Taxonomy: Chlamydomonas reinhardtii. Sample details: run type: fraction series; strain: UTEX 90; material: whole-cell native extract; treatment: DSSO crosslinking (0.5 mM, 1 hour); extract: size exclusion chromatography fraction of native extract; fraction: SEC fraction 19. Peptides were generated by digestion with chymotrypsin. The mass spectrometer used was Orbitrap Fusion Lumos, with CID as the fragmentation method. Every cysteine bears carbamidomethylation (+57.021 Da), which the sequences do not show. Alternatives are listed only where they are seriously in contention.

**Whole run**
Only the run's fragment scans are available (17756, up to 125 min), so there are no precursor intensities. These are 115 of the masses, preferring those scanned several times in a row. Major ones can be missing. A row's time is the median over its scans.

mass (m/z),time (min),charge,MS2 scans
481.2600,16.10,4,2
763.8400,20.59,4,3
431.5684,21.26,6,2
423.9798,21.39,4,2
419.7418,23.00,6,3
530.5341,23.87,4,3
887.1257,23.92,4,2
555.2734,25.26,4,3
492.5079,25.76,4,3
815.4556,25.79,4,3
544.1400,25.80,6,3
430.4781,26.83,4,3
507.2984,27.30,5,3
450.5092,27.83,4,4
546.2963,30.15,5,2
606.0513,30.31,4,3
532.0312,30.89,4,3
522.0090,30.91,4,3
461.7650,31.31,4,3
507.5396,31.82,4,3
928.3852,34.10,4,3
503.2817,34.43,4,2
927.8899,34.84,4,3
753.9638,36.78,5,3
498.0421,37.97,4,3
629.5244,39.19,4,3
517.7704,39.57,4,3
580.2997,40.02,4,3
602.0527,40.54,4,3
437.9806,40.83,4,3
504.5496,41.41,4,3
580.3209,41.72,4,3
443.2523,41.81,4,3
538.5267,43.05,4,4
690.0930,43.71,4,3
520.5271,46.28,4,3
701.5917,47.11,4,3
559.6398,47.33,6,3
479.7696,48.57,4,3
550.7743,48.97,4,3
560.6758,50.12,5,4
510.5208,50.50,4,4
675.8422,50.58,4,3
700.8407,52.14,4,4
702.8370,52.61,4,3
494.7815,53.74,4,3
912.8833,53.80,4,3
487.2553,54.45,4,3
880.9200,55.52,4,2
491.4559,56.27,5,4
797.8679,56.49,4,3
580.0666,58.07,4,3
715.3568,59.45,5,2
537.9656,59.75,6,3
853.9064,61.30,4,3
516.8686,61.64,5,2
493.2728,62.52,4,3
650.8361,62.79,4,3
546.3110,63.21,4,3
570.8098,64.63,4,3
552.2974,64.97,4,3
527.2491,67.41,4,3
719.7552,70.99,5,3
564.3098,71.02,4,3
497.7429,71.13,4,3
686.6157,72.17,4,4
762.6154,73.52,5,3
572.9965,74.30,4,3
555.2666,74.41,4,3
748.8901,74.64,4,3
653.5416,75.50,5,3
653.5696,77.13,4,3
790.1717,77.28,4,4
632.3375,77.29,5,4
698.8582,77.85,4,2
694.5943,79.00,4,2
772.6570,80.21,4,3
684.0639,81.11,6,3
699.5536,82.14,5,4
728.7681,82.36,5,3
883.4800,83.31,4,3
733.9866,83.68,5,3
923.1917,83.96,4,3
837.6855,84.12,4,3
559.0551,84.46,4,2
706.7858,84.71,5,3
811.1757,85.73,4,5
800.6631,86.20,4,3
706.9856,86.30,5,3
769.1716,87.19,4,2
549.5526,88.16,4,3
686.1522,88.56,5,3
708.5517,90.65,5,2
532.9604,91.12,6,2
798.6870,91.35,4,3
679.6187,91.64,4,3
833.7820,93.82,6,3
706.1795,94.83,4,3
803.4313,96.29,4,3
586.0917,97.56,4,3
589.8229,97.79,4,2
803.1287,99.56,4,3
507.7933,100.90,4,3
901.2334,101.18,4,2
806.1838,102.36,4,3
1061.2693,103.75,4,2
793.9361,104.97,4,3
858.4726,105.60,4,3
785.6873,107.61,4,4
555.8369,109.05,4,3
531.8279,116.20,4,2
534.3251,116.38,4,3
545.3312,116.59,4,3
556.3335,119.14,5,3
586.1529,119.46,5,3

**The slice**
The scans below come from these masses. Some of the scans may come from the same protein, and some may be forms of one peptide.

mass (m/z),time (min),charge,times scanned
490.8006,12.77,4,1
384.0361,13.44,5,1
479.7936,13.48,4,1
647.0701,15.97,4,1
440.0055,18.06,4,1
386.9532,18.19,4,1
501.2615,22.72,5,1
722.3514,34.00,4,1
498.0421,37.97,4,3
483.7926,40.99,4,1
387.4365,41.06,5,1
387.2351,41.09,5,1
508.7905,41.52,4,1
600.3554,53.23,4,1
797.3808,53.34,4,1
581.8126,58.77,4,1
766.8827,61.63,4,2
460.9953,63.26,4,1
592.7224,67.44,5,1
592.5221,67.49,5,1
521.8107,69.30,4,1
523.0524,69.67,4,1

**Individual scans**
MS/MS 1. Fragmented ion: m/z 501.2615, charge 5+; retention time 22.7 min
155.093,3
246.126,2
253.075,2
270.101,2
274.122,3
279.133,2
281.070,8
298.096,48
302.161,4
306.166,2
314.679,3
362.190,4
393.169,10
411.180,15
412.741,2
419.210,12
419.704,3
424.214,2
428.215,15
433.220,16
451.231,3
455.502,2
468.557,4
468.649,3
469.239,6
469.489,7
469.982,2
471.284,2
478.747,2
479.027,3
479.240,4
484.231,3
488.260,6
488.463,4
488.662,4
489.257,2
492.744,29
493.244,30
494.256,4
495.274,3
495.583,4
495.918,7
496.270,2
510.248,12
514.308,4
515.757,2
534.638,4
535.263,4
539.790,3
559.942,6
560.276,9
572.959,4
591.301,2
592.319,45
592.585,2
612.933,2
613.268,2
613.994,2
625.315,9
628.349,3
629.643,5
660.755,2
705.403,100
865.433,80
Shortlist:
* TARGKNPVSM(+15.99)DHLSVRGNNIRY at M+1	low
From: Small nuclear ribonucleoprotein Sm D1 (CHLRE_16g665400v5, A0A2K3CTT9), if the peptide is right
What each peak is: 306.166 = b6-NH3 2+, 314.679 = b6 2+, 412.741 = b8 2+, 488.260 = prec-CH4SO 5+, 488.463 = prec-CH4SO 5+ 13C, 488.662 = prec-CH4SO 5+ 13C2, 496.270 = y8 2+, 514.308 = b5, 539.790 = y9 2+, 559.942 = y14 3+, 560.276 = y14 3+ 13C, 625.315 = y16 3+, 628.349 = b6

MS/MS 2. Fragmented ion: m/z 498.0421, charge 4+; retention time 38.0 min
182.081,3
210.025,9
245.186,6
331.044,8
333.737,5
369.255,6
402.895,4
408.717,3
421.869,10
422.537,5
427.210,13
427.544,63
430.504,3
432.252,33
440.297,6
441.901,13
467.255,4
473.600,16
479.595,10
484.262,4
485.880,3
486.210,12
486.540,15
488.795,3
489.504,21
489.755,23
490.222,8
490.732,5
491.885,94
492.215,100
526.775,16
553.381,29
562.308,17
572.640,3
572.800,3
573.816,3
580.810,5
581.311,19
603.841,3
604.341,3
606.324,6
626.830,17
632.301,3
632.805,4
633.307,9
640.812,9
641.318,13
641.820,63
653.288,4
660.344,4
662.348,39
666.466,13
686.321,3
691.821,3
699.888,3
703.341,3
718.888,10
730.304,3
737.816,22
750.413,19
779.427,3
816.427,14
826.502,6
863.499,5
Shortlist:
* RVIAIIAEGVPEKDTKHL	high
From: ATP citrate synthase (CHLRE_02g088600v5, A0A2K3E135)
What each peak is: 333.737 = b6 2+, 440.297 = b4, 441.901 = y12 3+, 479.595 = y13 3+, 484.262 = y8 2+, 553.381 = b5, 562.308 = y10 2+, 626.830 = y11 2+, 662.348 = y12 2+, 666.466 = b6, 718.888 = y13 2+

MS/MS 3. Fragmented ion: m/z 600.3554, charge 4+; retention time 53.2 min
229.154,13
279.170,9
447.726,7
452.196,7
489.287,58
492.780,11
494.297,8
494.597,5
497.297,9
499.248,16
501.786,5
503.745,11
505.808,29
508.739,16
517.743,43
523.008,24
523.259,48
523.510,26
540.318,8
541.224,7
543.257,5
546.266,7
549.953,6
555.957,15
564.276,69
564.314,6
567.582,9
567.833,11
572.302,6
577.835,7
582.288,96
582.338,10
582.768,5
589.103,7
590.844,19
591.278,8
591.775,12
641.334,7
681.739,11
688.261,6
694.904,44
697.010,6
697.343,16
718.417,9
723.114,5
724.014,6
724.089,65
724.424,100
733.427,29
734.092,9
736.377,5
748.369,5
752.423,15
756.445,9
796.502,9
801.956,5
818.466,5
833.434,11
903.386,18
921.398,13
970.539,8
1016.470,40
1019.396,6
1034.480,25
Shortlist:
* VVARSIGLVGHALDQKRLQQPL	high
From: ATP citrate synthase (CHLRE_02g088600v5, A0A2K3E135)
What each peak is: 229.154 = y2, 497.297 = y8-NH3 2+, 505.808 = y8 2+, 694.904 = b14 2+, 724.089 = b20 3+, 724.424 = b20 3+ 13C, 734.092 = y20 3+, 752.423 = y13 2+, 756.445 = b21 3+, 796.502 = b8, 801.956 = y14 2+

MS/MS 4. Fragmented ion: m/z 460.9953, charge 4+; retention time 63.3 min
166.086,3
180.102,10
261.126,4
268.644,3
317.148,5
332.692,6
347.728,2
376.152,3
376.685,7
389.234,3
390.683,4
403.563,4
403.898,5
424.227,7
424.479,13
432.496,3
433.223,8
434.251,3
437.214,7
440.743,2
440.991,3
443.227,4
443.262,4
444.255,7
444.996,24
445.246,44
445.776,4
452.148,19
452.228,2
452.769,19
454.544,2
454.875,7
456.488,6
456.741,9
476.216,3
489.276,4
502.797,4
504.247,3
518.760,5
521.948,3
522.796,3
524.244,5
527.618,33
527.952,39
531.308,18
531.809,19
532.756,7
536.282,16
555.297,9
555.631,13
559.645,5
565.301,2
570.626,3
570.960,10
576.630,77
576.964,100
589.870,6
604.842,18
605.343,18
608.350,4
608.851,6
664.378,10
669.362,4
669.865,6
Shortlist:
* IM(+15.99)DKEFGNLIKVDRF	very high
From: 5'-nucleotidase (CHLRE_13g573150v5, A0A2K3CZW1)
What each peak is: 166.086 = y1, 261.126 = b2, 268.644 = y4 2+, 317.148 = b5 2+, 332.692 = y5 2+, 376.152 = b3, 389.234 = y6 2+, 390.683 = b6 2+, 403.563 = y10 3+, 403.898 = y10 3+ 13C, 437.214 = y3, 444.996 = prec-CH4SO 4+, 445.246 = prec-CH4SO 4+ 13C, 445.776 = y7 2+, 456.488 = prec-H2O 4+, 456.741 = prec-NH3 4+, 476.216 = b8 2+, 489.276 = y12 3+, 502.797 = y8 2+, 504.247 = b4, 522.796 = y9-NH3 2+, 524.244 = b9-NH3 2+, 527.618 = y13 3+, 527.952 = y13 3+ 13C, 531.308 = y9 2+, 531.809 = y9 2+ 13C, 532.756 = b9 2+, 536.282 = y4, 576.630 = y14 3+, 576.964 = y14 3+ 13C, 604.842 = y10 2+, 605.343 = y10 2+ 13C, 664.378 = y5, 669.362 = y11 2+, 669.865 = y11 2+ 13C

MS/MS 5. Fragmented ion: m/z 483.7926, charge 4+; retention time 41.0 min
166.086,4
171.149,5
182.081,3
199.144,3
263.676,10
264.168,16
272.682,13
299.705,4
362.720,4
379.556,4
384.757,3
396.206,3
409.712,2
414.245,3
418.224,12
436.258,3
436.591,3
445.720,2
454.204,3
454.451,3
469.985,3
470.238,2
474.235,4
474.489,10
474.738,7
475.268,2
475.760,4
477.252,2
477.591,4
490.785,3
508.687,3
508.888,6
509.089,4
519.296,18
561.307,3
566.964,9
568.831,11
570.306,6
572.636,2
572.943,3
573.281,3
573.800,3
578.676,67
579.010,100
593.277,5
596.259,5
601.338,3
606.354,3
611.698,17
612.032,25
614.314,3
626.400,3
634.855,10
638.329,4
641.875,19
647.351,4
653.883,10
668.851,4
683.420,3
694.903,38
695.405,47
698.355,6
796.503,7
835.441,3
Compared with scan 3, the neutral mass is about 466.25 Da lighter. The peaks in common include that scan's b8 and b14 2+. Shifted by that mass, divided by the ion's charge: scan 3's y8 2+ to 272.682 (y4 2+ here), y13 2+ to 519.296 (y9 2+ here), y14 2+ to 568.831 (y10 2+ here), y20 3+ to 578.676 (y16 3+ here).
Shortlist:
* VVARSIGLVGHALDQKRL	high
From: ATP citrate synthase (CHLRE_02g088600v5, A0A2K3E135)
What each peak is: 171.149 = a2, 199.144 = b2, 264.168 = y4-NH3 2+, 272.682 = y4 2+, 379.556 = y10 3+, 414.245 = internal-VARS, 436.258 = y12 3+, 436.591 = y12 3+ 13C, 490.785 = y8 2+, 519.296 = y9 2+, 568.831 = y10 2+, 578.676 = y16 3+, 579.010 = y16 3+ 13C, 611.698 = y17 3+, 612.032 = y17 3+ 13C, 626.400 = b6, 653.883 = y12 2+, 683.420 = b7, 694.903 = b14 2+, 695.405 = b14 2+ 13C, 796.503 = b8

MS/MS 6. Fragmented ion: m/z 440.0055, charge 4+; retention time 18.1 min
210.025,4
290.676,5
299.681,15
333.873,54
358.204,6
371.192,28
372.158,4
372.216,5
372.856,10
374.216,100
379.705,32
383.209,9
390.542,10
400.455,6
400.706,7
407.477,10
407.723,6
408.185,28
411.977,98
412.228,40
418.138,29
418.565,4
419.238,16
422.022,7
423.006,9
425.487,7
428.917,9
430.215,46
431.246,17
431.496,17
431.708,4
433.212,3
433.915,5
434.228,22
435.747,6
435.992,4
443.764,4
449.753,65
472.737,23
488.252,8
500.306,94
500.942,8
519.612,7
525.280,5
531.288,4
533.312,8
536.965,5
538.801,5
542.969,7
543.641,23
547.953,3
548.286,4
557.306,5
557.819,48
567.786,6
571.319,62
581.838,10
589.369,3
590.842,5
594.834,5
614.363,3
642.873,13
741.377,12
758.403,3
Shortlist:
* KKSEGIDLRKDRQAL	very high
From: Uncharacterized protein (CHLRE_06g250100v5, A8HYV3)
What each peak is: 333.873 = y8 3+, 371.192 = b7-NH3 2+, 372.216 = y9 3+, 379.705 = b7 2+, 428.917 = y11 3+, 435.747 = prec-NH3 4+, 443.764 = y7 2+, 500.306 = y8 2+, 500.942 = y13 3+, 543.641 = y14 3+, 557.819 = y9 2+, 614.363 = y10 2+, 642.873 = y11 2+, 741.377 = b7-NH3, 758.403 = b7

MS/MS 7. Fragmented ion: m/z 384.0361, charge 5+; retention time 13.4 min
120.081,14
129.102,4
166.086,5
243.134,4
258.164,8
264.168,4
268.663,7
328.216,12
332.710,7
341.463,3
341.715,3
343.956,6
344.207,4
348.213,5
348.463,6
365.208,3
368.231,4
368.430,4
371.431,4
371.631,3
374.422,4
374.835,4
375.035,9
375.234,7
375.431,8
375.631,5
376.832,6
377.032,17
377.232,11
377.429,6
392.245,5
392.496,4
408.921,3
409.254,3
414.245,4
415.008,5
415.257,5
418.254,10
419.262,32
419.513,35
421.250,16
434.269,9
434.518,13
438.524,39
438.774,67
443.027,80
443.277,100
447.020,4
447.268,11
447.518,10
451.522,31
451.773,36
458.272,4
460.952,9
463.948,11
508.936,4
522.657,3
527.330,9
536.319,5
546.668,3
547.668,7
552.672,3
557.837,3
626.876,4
Shortlist:
* LERKKVARAAEKGKGKF	very high
From: Uncharacterized protein (CHLRE_01g040000v5, A8HMG7)
What each peak is: 120.081 = imm(F), 166.086 = y1, 243.134 = b2, 264.168 = b4 2+, 268.663 = y5 2+, 328.216 = b5 2+, 332.710 = y6 2+, 418.254 = b11 3+, 421.250 = y12 3+, 460.952 = b12 3+, 463.948 = y13 3+, 522.657 = b14 3+, 527.330 = b4, 536.319 = y5, 626.876 = b11 2+

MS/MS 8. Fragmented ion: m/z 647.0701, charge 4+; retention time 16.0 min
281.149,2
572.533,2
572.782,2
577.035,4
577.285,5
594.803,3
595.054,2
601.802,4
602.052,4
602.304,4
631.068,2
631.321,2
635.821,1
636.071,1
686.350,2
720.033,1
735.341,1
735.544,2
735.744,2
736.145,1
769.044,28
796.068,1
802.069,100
Shortlist:
* AGEDKKRRESVETKNQAETM(+15.99)VY	low
From: Uncharacterized protein (CHLRE_06g250100v5, A8HYV3), if the peptide is right
What each peak is: 281.149 = y2, 631.068 = prec-CH4SO 4+, 631.321 = prec-CH4SO 4+ 13C, 686.350 = b18 3+, 720.033 = b19 3+, 769.044 = b20 3+, 802.069 = b21 3+

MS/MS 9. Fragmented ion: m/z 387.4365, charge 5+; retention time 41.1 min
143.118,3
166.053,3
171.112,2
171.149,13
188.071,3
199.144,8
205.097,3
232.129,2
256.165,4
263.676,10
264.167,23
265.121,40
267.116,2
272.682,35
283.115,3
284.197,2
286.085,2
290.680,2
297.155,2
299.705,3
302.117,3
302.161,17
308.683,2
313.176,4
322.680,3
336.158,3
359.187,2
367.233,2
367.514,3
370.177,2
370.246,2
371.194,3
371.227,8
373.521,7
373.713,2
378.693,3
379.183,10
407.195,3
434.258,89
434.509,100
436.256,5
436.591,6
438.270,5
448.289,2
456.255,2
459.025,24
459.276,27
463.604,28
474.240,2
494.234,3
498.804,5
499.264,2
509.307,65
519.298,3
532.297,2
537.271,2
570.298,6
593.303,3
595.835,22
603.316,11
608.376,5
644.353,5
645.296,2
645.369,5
Shortlist: unassigned

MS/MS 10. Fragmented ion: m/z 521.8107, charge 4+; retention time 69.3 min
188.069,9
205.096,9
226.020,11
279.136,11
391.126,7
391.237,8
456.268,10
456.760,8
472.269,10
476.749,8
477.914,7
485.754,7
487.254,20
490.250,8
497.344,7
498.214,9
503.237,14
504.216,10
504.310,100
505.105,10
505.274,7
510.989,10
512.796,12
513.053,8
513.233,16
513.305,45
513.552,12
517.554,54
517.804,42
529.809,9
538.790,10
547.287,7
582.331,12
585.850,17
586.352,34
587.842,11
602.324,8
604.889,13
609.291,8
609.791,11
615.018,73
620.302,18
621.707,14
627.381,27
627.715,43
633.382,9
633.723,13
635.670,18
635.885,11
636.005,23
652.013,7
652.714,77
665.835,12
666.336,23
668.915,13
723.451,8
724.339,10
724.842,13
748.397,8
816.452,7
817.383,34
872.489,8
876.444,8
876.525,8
Shortlist:
* KIVLGLIRDSIQKDATKW	very high
From: Adenosylhomocysteinase (CHLRE_03g204250v5, A8IXE0)
What each peak is: 205.096 = y1, 505.274 = y4, 517.554 = prec-NH3 4+, 517.804 = prec-NH3 4+ 13C, 538.790 = y9 2+, 604.889 = b11 2+, 615.018 = y16 3+, 620.302 = y5, 627.381 = b17 3+, 627.715 = b17 3+ 13C, 652.714 = y17 3+, 665.835 = y11-NH3 2+, 668.915 = b12 2+, 748.397 = y6, 872.489 = y15 2+, 876.525 = b16 2+

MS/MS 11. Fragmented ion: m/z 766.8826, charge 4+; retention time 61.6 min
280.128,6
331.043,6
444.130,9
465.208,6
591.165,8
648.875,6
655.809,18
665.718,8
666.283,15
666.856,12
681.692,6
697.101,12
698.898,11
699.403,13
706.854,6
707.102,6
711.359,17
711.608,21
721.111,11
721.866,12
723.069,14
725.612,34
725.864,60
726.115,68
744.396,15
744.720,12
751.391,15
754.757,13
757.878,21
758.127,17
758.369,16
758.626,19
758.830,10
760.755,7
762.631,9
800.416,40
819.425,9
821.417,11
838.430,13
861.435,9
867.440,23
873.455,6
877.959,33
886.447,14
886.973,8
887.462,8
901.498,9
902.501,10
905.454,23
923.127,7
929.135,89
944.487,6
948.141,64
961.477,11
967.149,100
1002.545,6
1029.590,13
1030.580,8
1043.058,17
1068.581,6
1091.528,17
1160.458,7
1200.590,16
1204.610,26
Shortlist:
* IGEGKPVVGLRTDM(+15.99)DGLPIHEPAGGSGGAGGF	high
From: Peptidase M20 dimerisation domain-containing protein (CHLRE_17g728100v5, A0A2K3CQS1)
What each peak is: 280.128 = y3, 465.208 = y6, 655.809 = y15 2+, 666.283 = y9, 762.631 = prec-NH3 4+, 800.416 = b23 3+, 819.425 = b24 3+, 821.417 = b16 2+, 838.430 = b25 3+, 867.440 = b26 3+, 877.959 = b17 2+, 886.447 = b27 3+, 905.454 = b28 3+, 929.135 = b29 3+, 948.141 = b30 3+, 967.149 = b31 3+

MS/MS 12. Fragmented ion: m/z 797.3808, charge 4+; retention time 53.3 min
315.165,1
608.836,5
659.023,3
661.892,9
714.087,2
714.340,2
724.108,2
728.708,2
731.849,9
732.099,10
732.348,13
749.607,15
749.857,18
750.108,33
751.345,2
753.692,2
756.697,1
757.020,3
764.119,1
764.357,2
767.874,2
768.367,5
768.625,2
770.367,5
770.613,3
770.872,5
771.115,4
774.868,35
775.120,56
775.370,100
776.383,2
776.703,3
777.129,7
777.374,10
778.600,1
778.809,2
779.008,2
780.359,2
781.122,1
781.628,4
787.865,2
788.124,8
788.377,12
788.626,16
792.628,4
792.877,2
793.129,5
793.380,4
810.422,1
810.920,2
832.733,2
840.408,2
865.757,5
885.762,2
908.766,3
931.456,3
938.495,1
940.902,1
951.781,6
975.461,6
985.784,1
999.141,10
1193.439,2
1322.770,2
Shortlist: unidentified

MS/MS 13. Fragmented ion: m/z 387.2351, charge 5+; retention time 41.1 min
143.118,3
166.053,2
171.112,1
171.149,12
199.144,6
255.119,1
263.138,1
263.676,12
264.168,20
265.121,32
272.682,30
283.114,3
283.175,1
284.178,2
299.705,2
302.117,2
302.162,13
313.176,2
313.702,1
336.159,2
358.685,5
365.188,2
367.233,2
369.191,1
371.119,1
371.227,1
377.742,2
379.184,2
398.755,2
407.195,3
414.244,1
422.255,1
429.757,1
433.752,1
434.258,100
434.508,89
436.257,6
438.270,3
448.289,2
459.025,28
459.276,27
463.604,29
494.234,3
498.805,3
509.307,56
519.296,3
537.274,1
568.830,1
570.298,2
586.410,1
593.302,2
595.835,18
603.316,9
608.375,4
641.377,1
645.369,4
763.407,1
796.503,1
Same neutral mass as scan 5, in a different charge state and at about the same time. Shared peaks include that scan's b2, b8, y4 2+, y9 2+, y10 2+ and y12 3+.
Shortlist:
* VVARSIGLVGHALDQKRL	high
From: ATP citrate synthase (CHLRE_02g088600v5, A0A2K3E135)
What each peak is: 171.149 = a2, 199.144 = b2, 264.168 = y4-NH3 2+, 272.682 = y4 2+, 313.702 = b6 2+, 371.227 = internal-SIGL, 398.755 = b8 2+, 414.244 = internal-VARS, 422.255 = y7 2+, 436.257 = y12 3+, 448.289 = b9 2+, 463.604 = b14 3+, 519.296 = y9 2+, 568.830 = y10 2+, 641.377 = y5-H2O, 645.369 = y12-NH3 2+, 796.503 = b8

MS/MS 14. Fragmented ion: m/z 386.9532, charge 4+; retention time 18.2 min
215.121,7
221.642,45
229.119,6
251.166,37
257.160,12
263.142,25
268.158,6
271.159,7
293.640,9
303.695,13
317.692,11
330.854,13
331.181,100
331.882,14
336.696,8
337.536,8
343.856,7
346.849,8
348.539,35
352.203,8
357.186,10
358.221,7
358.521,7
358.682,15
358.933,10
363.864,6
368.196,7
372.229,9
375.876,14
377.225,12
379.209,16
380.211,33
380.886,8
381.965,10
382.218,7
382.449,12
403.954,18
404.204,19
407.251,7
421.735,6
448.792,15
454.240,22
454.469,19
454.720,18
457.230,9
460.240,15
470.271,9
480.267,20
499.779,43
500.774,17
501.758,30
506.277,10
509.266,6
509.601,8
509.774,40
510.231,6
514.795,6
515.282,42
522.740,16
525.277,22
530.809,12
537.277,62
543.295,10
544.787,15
Shortlist:
* RYHESELEGRRL	moderate
From: Gbp1p (GBP1, Q39568), if the peptide is right
What each peak is: 229.119 = b3 2+, 251.166 = y4 2+, 293.640 = b4 2+, 372.229 = y6 2+, 382.449 = prec-H2O 4+, 457.230 = b3, 480.267 = y8 2+, 522.740 = b8 2+, 544.787 = y9 2+

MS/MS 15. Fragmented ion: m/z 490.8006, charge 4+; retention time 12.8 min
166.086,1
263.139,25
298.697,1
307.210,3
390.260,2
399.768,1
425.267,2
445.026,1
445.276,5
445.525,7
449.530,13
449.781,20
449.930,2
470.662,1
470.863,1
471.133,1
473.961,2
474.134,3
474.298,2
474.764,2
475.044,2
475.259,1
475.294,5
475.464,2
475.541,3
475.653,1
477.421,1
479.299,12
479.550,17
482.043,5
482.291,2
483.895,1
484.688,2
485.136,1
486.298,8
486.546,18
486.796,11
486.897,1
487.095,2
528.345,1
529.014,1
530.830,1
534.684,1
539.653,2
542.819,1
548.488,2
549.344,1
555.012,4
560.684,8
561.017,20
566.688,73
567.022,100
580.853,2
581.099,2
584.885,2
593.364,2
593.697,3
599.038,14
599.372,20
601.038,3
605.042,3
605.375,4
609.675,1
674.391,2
Shortlist:
* KRISKGKKGGKKKASDPF	moderate
From: Small ribosomal subunit protein eS1 (CHLREDRAFT_168484, A8HS48), if the peptide is right
What each peak is: 166.086 = y1, 263.139 = y2, 298.697 = b5-NH3 2+, 307.210 = b5 2+, 390.260 = b11 3+, 399.768 = b7 2+, 449.930 = y13 3+, 475.653 = b13 3+, 486.298 = prec-H2O 4+, 486.546 = prec-NH3 4+, 486.796 = prec-NH3 4+ 13C, 528.345 = b15 3+, 566.688 = b16 3+, 567.022 = b16 3+ 13C, 584.885 = b11 2+, 599.038 = b17 3+, 599.372 = b17 3+ 13C, 674.391 = y13 2+

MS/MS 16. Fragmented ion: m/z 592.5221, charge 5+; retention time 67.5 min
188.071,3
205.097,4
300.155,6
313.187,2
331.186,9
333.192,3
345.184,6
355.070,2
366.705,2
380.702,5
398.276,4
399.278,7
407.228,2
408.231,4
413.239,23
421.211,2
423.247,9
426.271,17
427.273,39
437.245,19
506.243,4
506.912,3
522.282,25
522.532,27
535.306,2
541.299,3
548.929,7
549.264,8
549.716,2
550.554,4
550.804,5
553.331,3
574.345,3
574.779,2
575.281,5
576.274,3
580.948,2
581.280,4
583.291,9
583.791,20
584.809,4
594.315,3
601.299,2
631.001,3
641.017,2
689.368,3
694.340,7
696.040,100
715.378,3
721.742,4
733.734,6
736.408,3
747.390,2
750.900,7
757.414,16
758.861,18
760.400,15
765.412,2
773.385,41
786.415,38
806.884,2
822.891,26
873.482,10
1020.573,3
Shortlist:
* FGKNEIAIPVYGSIAEATRKHPKADVF	high
From: ATP citrate synthase (CHLRE_02g088600v5, A0A2K3E135)
What each peak is: 205.097 = b2, 333.192 = b3, 345.184 = b6 2+, 380.702 = b7 2+, 437.245 = b8 2+, 535.306 = b10 2+, 576.274 = b5, 696.040 = y19 3+, 733.734 = y20 3+, 757.414 = y21 3+, 760.400 = b7, 873.482 = b8

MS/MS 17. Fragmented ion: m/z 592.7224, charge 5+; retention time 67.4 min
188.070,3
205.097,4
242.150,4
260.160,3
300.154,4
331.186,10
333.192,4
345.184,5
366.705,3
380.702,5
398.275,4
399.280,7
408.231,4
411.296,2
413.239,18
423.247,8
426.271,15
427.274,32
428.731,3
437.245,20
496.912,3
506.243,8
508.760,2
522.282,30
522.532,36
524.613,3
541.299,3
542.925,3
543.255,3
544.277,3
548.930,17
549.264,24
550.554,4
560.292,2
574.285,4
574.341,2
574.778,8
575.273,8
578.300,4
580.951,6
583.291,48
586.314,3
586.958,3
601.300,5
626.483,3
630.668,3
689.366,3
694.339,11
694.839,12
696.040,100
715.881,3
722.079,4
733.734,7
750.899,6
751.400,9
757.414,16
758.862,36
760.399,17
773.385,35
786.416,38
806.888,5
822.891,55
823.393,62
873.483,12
Shortlist:
* FGKNEIAIPVYGSIAEATRKHPKADVF at M+1	low
From: ATP citrate synthase (CHLRE_02g088600v5, A0A2K3E135), if the peptide is right
What each peak is: 205.097 = b2, 333.192 = b3, 345.184 = b6 2+, 380.702 = b7 2+, 428.731 = b8-NH3 2+, 437.245 = b8 2+, 630.668 = y17 3+, 689.366 = b6, 696.040 = y19 3+, 733.734 = y20 3+, 757.414 = y21 3+, 760.399 = b7, 873.483 = b8

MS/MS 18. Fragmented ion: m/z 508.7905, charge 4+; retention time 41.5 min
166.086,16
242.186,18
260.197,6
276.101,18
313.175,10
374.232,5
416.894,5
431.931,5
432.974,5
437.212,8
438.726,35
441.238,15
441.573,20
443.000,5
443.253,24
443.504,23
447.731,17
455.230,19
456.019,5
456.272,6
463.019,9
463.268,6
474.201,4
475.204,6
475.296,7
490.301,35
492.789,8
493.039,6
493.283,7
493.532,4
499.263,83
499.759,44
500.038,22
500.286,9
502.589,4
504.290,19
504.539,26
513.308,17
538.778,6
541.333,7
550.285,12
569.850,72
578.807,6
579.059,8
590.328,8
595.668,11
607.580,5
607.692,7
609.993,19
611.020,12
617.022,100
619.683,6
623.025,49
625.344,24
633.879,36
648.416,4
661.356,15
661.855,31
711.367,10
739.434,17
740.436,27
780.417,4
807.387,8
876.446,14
Shortlist:
* TKLIPRNTTLPTSKSEVF	low
From: Uncharacterized protein (CHLRE_06g250100v5, A8HYV3), if the peptide is right
What each peak is: 166.086 = y1, 438.726 = y8-H2O 2+, 447.731 = y8 2+, 504.290 = prec-H2O 4+, 504.539 = prec-NH3 4+, 513.308 = b9 2+, 569.850 = b10 2+, 623.025 = b17 3+, 876.446 = y8-H2O

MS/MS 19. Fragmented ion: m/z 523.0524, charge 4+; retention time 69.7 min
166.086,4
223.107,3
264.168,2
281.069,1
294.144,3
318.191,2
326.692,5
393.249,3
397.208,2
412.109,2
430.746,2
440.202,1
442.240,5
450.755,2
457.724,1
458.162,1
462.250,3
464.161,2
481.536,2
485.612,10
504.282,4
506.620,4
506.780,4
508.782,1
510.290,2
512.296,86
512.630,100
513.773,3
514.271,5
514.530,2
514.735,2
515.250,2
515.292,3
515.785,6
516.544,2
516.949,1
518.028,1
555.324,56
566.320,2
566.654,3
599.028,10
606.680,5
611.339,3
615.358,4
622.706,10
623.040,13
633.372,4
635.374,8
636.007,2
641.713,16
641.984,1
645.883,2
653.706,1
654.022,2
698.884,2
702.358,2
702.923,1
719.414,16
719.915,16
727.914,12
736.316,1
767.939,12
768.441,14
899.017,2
Shortlist:
* RLDGIPPAPRGVPQIEVKF	high
From: Uncharacterized protein (CHLRE_06g250100v5, A8HYV3)
What each peak is: 166.086 = y1, 318.191 = y5 2+, 326.692 = b6 2+, 393.249 = y3, 430.746 = y7 2+, 442.240 = b4, 485.612 = b14 3+, 504.282 = y4-H2O, 512.296 = y14 3+, 512.630 = y14 3+ 13C, 555.324 = b5, 566.320 = b16 3+, 566.654 = b16 3+ 13C, 615.358 = b12 2+, 635.374 = y5, 719.414 = y13 2+, 719.915 = y13 2+ 13C, 727.914 = b14 2+, 767.939 = y14 2+, 768.441 = y14 2+ 13C

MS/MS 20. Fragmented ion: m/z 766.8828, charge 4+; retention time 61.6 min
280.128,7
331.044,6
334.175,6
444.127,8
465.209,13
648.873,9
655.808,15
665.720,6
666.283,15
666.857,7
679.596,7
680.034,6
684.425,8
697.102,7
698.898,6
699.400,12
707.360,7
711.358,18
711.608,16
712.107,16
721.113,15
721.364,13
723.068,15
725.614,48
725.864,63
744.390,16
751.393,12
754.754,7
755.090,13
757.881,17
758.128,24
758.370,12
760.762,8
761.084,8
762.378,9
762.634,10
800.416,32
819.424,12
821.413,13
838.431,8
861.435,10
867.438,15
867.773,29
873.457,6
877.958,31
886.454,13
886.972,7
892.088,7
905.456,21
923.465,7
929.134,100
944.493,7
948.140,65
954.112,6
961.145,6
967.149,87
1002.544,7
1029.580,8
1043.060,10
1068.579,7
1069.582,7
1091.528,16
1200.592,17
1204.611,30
Same precursor as scan 11 and at about the same time. Shared peaks include that scan's b28 3+, b29 3+, b30 3+, b31 3+, y3, y6, y9 and y15 2+.
Shortlist:
* IGEGKPVVGLRTDM(+15.99)DGLPIHEPAGGSGGAGGF	high
From: Peptidase M20 dimerisation domain-containing protein (CHLRE_17g728100v5, A0A2K3CQS1)
What each peak is: 280.128 = y3, 465.209 = y6, 655.808 = y15 2+, 666.283 = y9, 744.390 = b21 3+, 762.378 = prec-H2O 4+, 762.634 = prec-NH3 4+, 800.416 = b23 3+, 819.424 = b24 3+, 821.413 = b16 2+, 838.431 = b25 3+, 867.438 = b26 3+, 867.773 = b26 3+ 13C, 877.958 = b17 2+, 886.454 = b27 3+, 905.456 = b28 3+, 929.134 = b29 3+, 948.140 = b30 3+, 967.149 = b31 3+

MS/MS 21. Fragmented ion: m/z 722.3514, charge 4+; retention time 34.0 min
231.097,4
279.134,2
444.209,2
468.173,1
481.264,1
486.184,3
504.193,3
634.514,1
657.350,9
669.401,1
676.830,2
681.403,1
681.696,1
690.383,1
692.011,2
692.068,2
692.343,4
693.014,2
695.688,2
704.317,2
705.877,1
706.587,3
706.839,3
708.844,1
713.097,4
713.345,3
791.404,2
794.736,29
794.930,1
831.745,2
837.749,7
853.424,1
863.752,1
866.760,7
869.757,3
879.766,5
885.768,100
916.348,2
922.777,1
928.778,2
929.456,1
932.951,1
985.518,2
Shortlist:
* TEGSEPAEDGPIDKPKTVQDVRQEPY at M+1	high
From: Glycylpeptide N-tetradecanoyltransferase (CHLRE_06g251100v5, A0A2K3DM01)
What each peak is: 231.097 = b2, 279.134 = y2, 444.209 = internal-TVQD, 486.184 = b5-H2O, 504.193 = b5, 657.350 = y17 3+, 695.688 = y18 3+, 791.404 = y6, 794.736 = y21 3+, 837.749 = y22 3+, 866.760 = y23 3+, 869.757 = b24 3+, 885.768 = y24 3+, 916.348 = b9, 928.778 = y25 3+, 985.518 = y17 2+

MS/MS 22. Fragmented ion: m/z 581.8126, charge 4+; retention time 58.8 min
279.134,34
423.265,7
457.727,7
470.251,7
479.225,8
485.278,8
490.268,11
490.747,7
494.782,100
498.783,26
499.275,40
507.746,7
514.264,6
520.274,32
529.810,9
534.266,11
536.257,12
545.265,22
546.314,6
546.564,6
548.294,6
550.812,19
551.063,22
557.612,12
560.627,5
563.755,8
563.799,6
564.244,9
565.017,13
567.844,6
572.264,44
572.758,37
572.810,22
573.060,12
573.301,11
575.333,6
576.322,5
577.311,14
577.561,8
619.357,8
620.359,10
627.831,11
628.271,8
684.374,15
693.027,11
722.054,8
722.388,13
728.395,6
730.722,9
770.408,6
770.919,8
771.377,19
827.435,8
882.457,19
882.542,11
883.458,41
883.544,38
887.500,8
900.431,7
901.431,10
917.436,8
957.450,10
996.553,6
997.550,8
Shortlist:
* AAIKAGDSATALQVLAEHPRAAY	high
From: R3H domain-containing protein (CHLRE_05g234200v5, A0A2K3DRR7)
What each peak is: 457.727 = y8 2+, 470.251 = b11-H2O 2+, 514.264 = y9 2+, 563.799 = y10 2+, 577.311 = y5, 577.561 = prec-NH3 4+, 627.831 = y11 2+, 684.374 = y12 2+, 770.408 = y14 2+

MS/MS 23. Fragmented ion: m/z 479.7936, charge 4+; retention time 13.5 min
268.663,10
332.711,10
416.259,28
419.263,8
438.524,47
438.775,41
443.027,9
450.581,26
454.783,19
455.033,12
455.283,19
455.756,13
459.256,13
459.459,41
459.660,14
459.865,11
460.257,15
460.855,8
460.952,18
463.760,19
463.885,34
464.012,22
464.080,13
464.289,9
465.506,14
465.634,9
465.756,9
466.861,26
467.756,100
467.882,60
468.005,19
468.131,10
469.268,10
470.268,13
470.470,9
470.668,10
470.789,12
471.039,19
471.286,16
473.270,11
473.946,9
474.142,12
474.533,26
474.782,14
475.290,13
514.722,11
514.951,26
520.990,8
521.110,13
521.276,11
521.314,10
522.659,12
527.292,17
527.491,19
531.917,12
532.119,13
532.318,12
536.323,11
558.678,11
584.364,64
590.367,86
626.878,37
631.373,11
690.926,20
The same neutral mass as scan 7, in a different charge state and at about the same time. The peaks in common include that scan's b11 2+, b12 3+, b14 3+, y5, y5 2+ and y6 2+.
Shortlist:
* LERKKVARAAEKGKGKF	high
From: Uncharacterized protein (CHLRE_01g040000v5, A8HMG7)
What each peak is: 268.663 = y5 2+, 332.711 = y6 2+, 419.263 = y15 4+, 460.952 = b12 3+, 475.290 = prec-H2O 4+, 522.659 = b14 3+, 536.323 = y5, 558.678 = y15 3+, 584.364 = b16 3+, 626.878 = b11 2+, 631.373 = y12 2+, 690.926 = b12 2+

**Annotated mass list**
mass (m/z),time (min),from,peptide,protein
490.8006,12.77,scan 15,KRISKGKKGGKKKASDPF (uncertain),"CHLREDRAFT_168484, if the peptide is right"
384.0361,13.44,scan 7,LERKKVARAAEKGKGKF,Uncharacterized protein (A8HMG7)
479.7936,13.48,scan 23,LERKKVARAAEKGKGKF,Uncharacterized protein (A8HMG7)
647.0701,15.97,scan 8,AGEDKKRRESVETKNQAETM(+15.99)VY (uncertain),"Uncharacterized protein (A8HYV3), if the peptide is right"
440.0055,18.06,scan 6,KKSEGIDLRKDRQAL,Uncharacterized protein (A8HYV3)
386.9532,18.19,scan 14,RYHESELEGRRL (uncertain),"GBP1, if the peptide is right"
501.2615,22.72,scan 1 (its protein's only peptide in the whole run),TARGKNPVSM(+15.99)DHLSVRGNNIRY at M+1 (uncertain),"Small nuclear ribonucleoprotein Sm D1 (A0A2K3CTT9), if the peptide is right (rests on one peptide)"
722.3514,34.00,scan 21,TEGSEPAEDGPIDKPKTVQDVRQEPY at M+1,Glycylpeptide N-tetradecanoyltransferase (A0A2K3DM01)
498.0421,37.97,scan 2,RVIAIIAEGVPEKDTKHL,ATP citrate synthase (A0A2K3E135)
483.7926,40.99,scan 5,VVARSIGLVGHALDQKRL,ATP citrate synthase (A0A2K3E135)
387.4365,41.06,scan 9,no label,-
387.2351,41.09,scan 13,VVARSIGLVGHALDQKRL,ATP citrate synthase (A0A2K3E135)
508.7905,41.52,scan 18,TKLIPRNTTLPTSKSEVF (only a guess),"Uncharacterized protein (A8HYV3), if the peptide is right"
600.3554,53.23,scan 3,VVARSIGLVGHALDQKRLQQPL,ATP citrate synthase (A0A2K3E135)
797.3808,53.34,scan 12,no label,-
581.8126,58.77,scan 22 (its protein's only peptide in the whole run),AAIKAGDSATALQVLAEHPRAAY,R3H domain-containing protein (A0A2K3DRR7) (rests on one peptide)
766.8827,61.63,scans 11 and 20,IGEGKPVVGLRTDM(+15.99)DGLPIHEPAGGSGGAGGF,Peptidase M20 dimerisation domain-containing protein (A0A2K3CQS1)
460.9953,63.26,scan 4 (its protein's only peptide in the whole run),IM(+15.99)DKEFGNLIKVDRF,5'-nucleotidase (A0A2K3CZW1) (rests on one peptide)
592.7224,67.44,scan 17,FGKNEIAIPVYGSIAEATRKHPKADVF at M+1 (uncertain),"ATP citrate synthase (A0A2K3E135), if the peptide is right"
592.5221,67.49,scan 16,FGKNEIAIPVYGSIAEATRKHPKADVF,ATP citrate synthase (A0A2K3E135)
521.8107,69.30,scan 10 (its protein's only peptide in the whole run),KIVLGLIRDSIQKDATKW,Adenosylhomocysteinase (A8IXE0) (rests on one peptide)
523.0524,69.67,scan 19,RLDGIPPAPRGVPQIEVKF,Uncharacterized protein (A8HYV3)

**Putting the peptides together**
- Scans 2, 3, 5, 13 and 16: 4 peptides of ATP citrate synthase (CHLRE_02g088600v5, A0A2K3E135). These scans cover residues 56-82, 105-122 and 575-596 of its 608 residues. Scan 17 may belong here too.
- Scans 6 and 19: 2 peptides of Uncharacterized protein (CHLRE_06g250100v5, A8HYV3). These scans cover residues 278-292 and 492-510 of its 679 residues. Scans 8 and 18 may belong here too.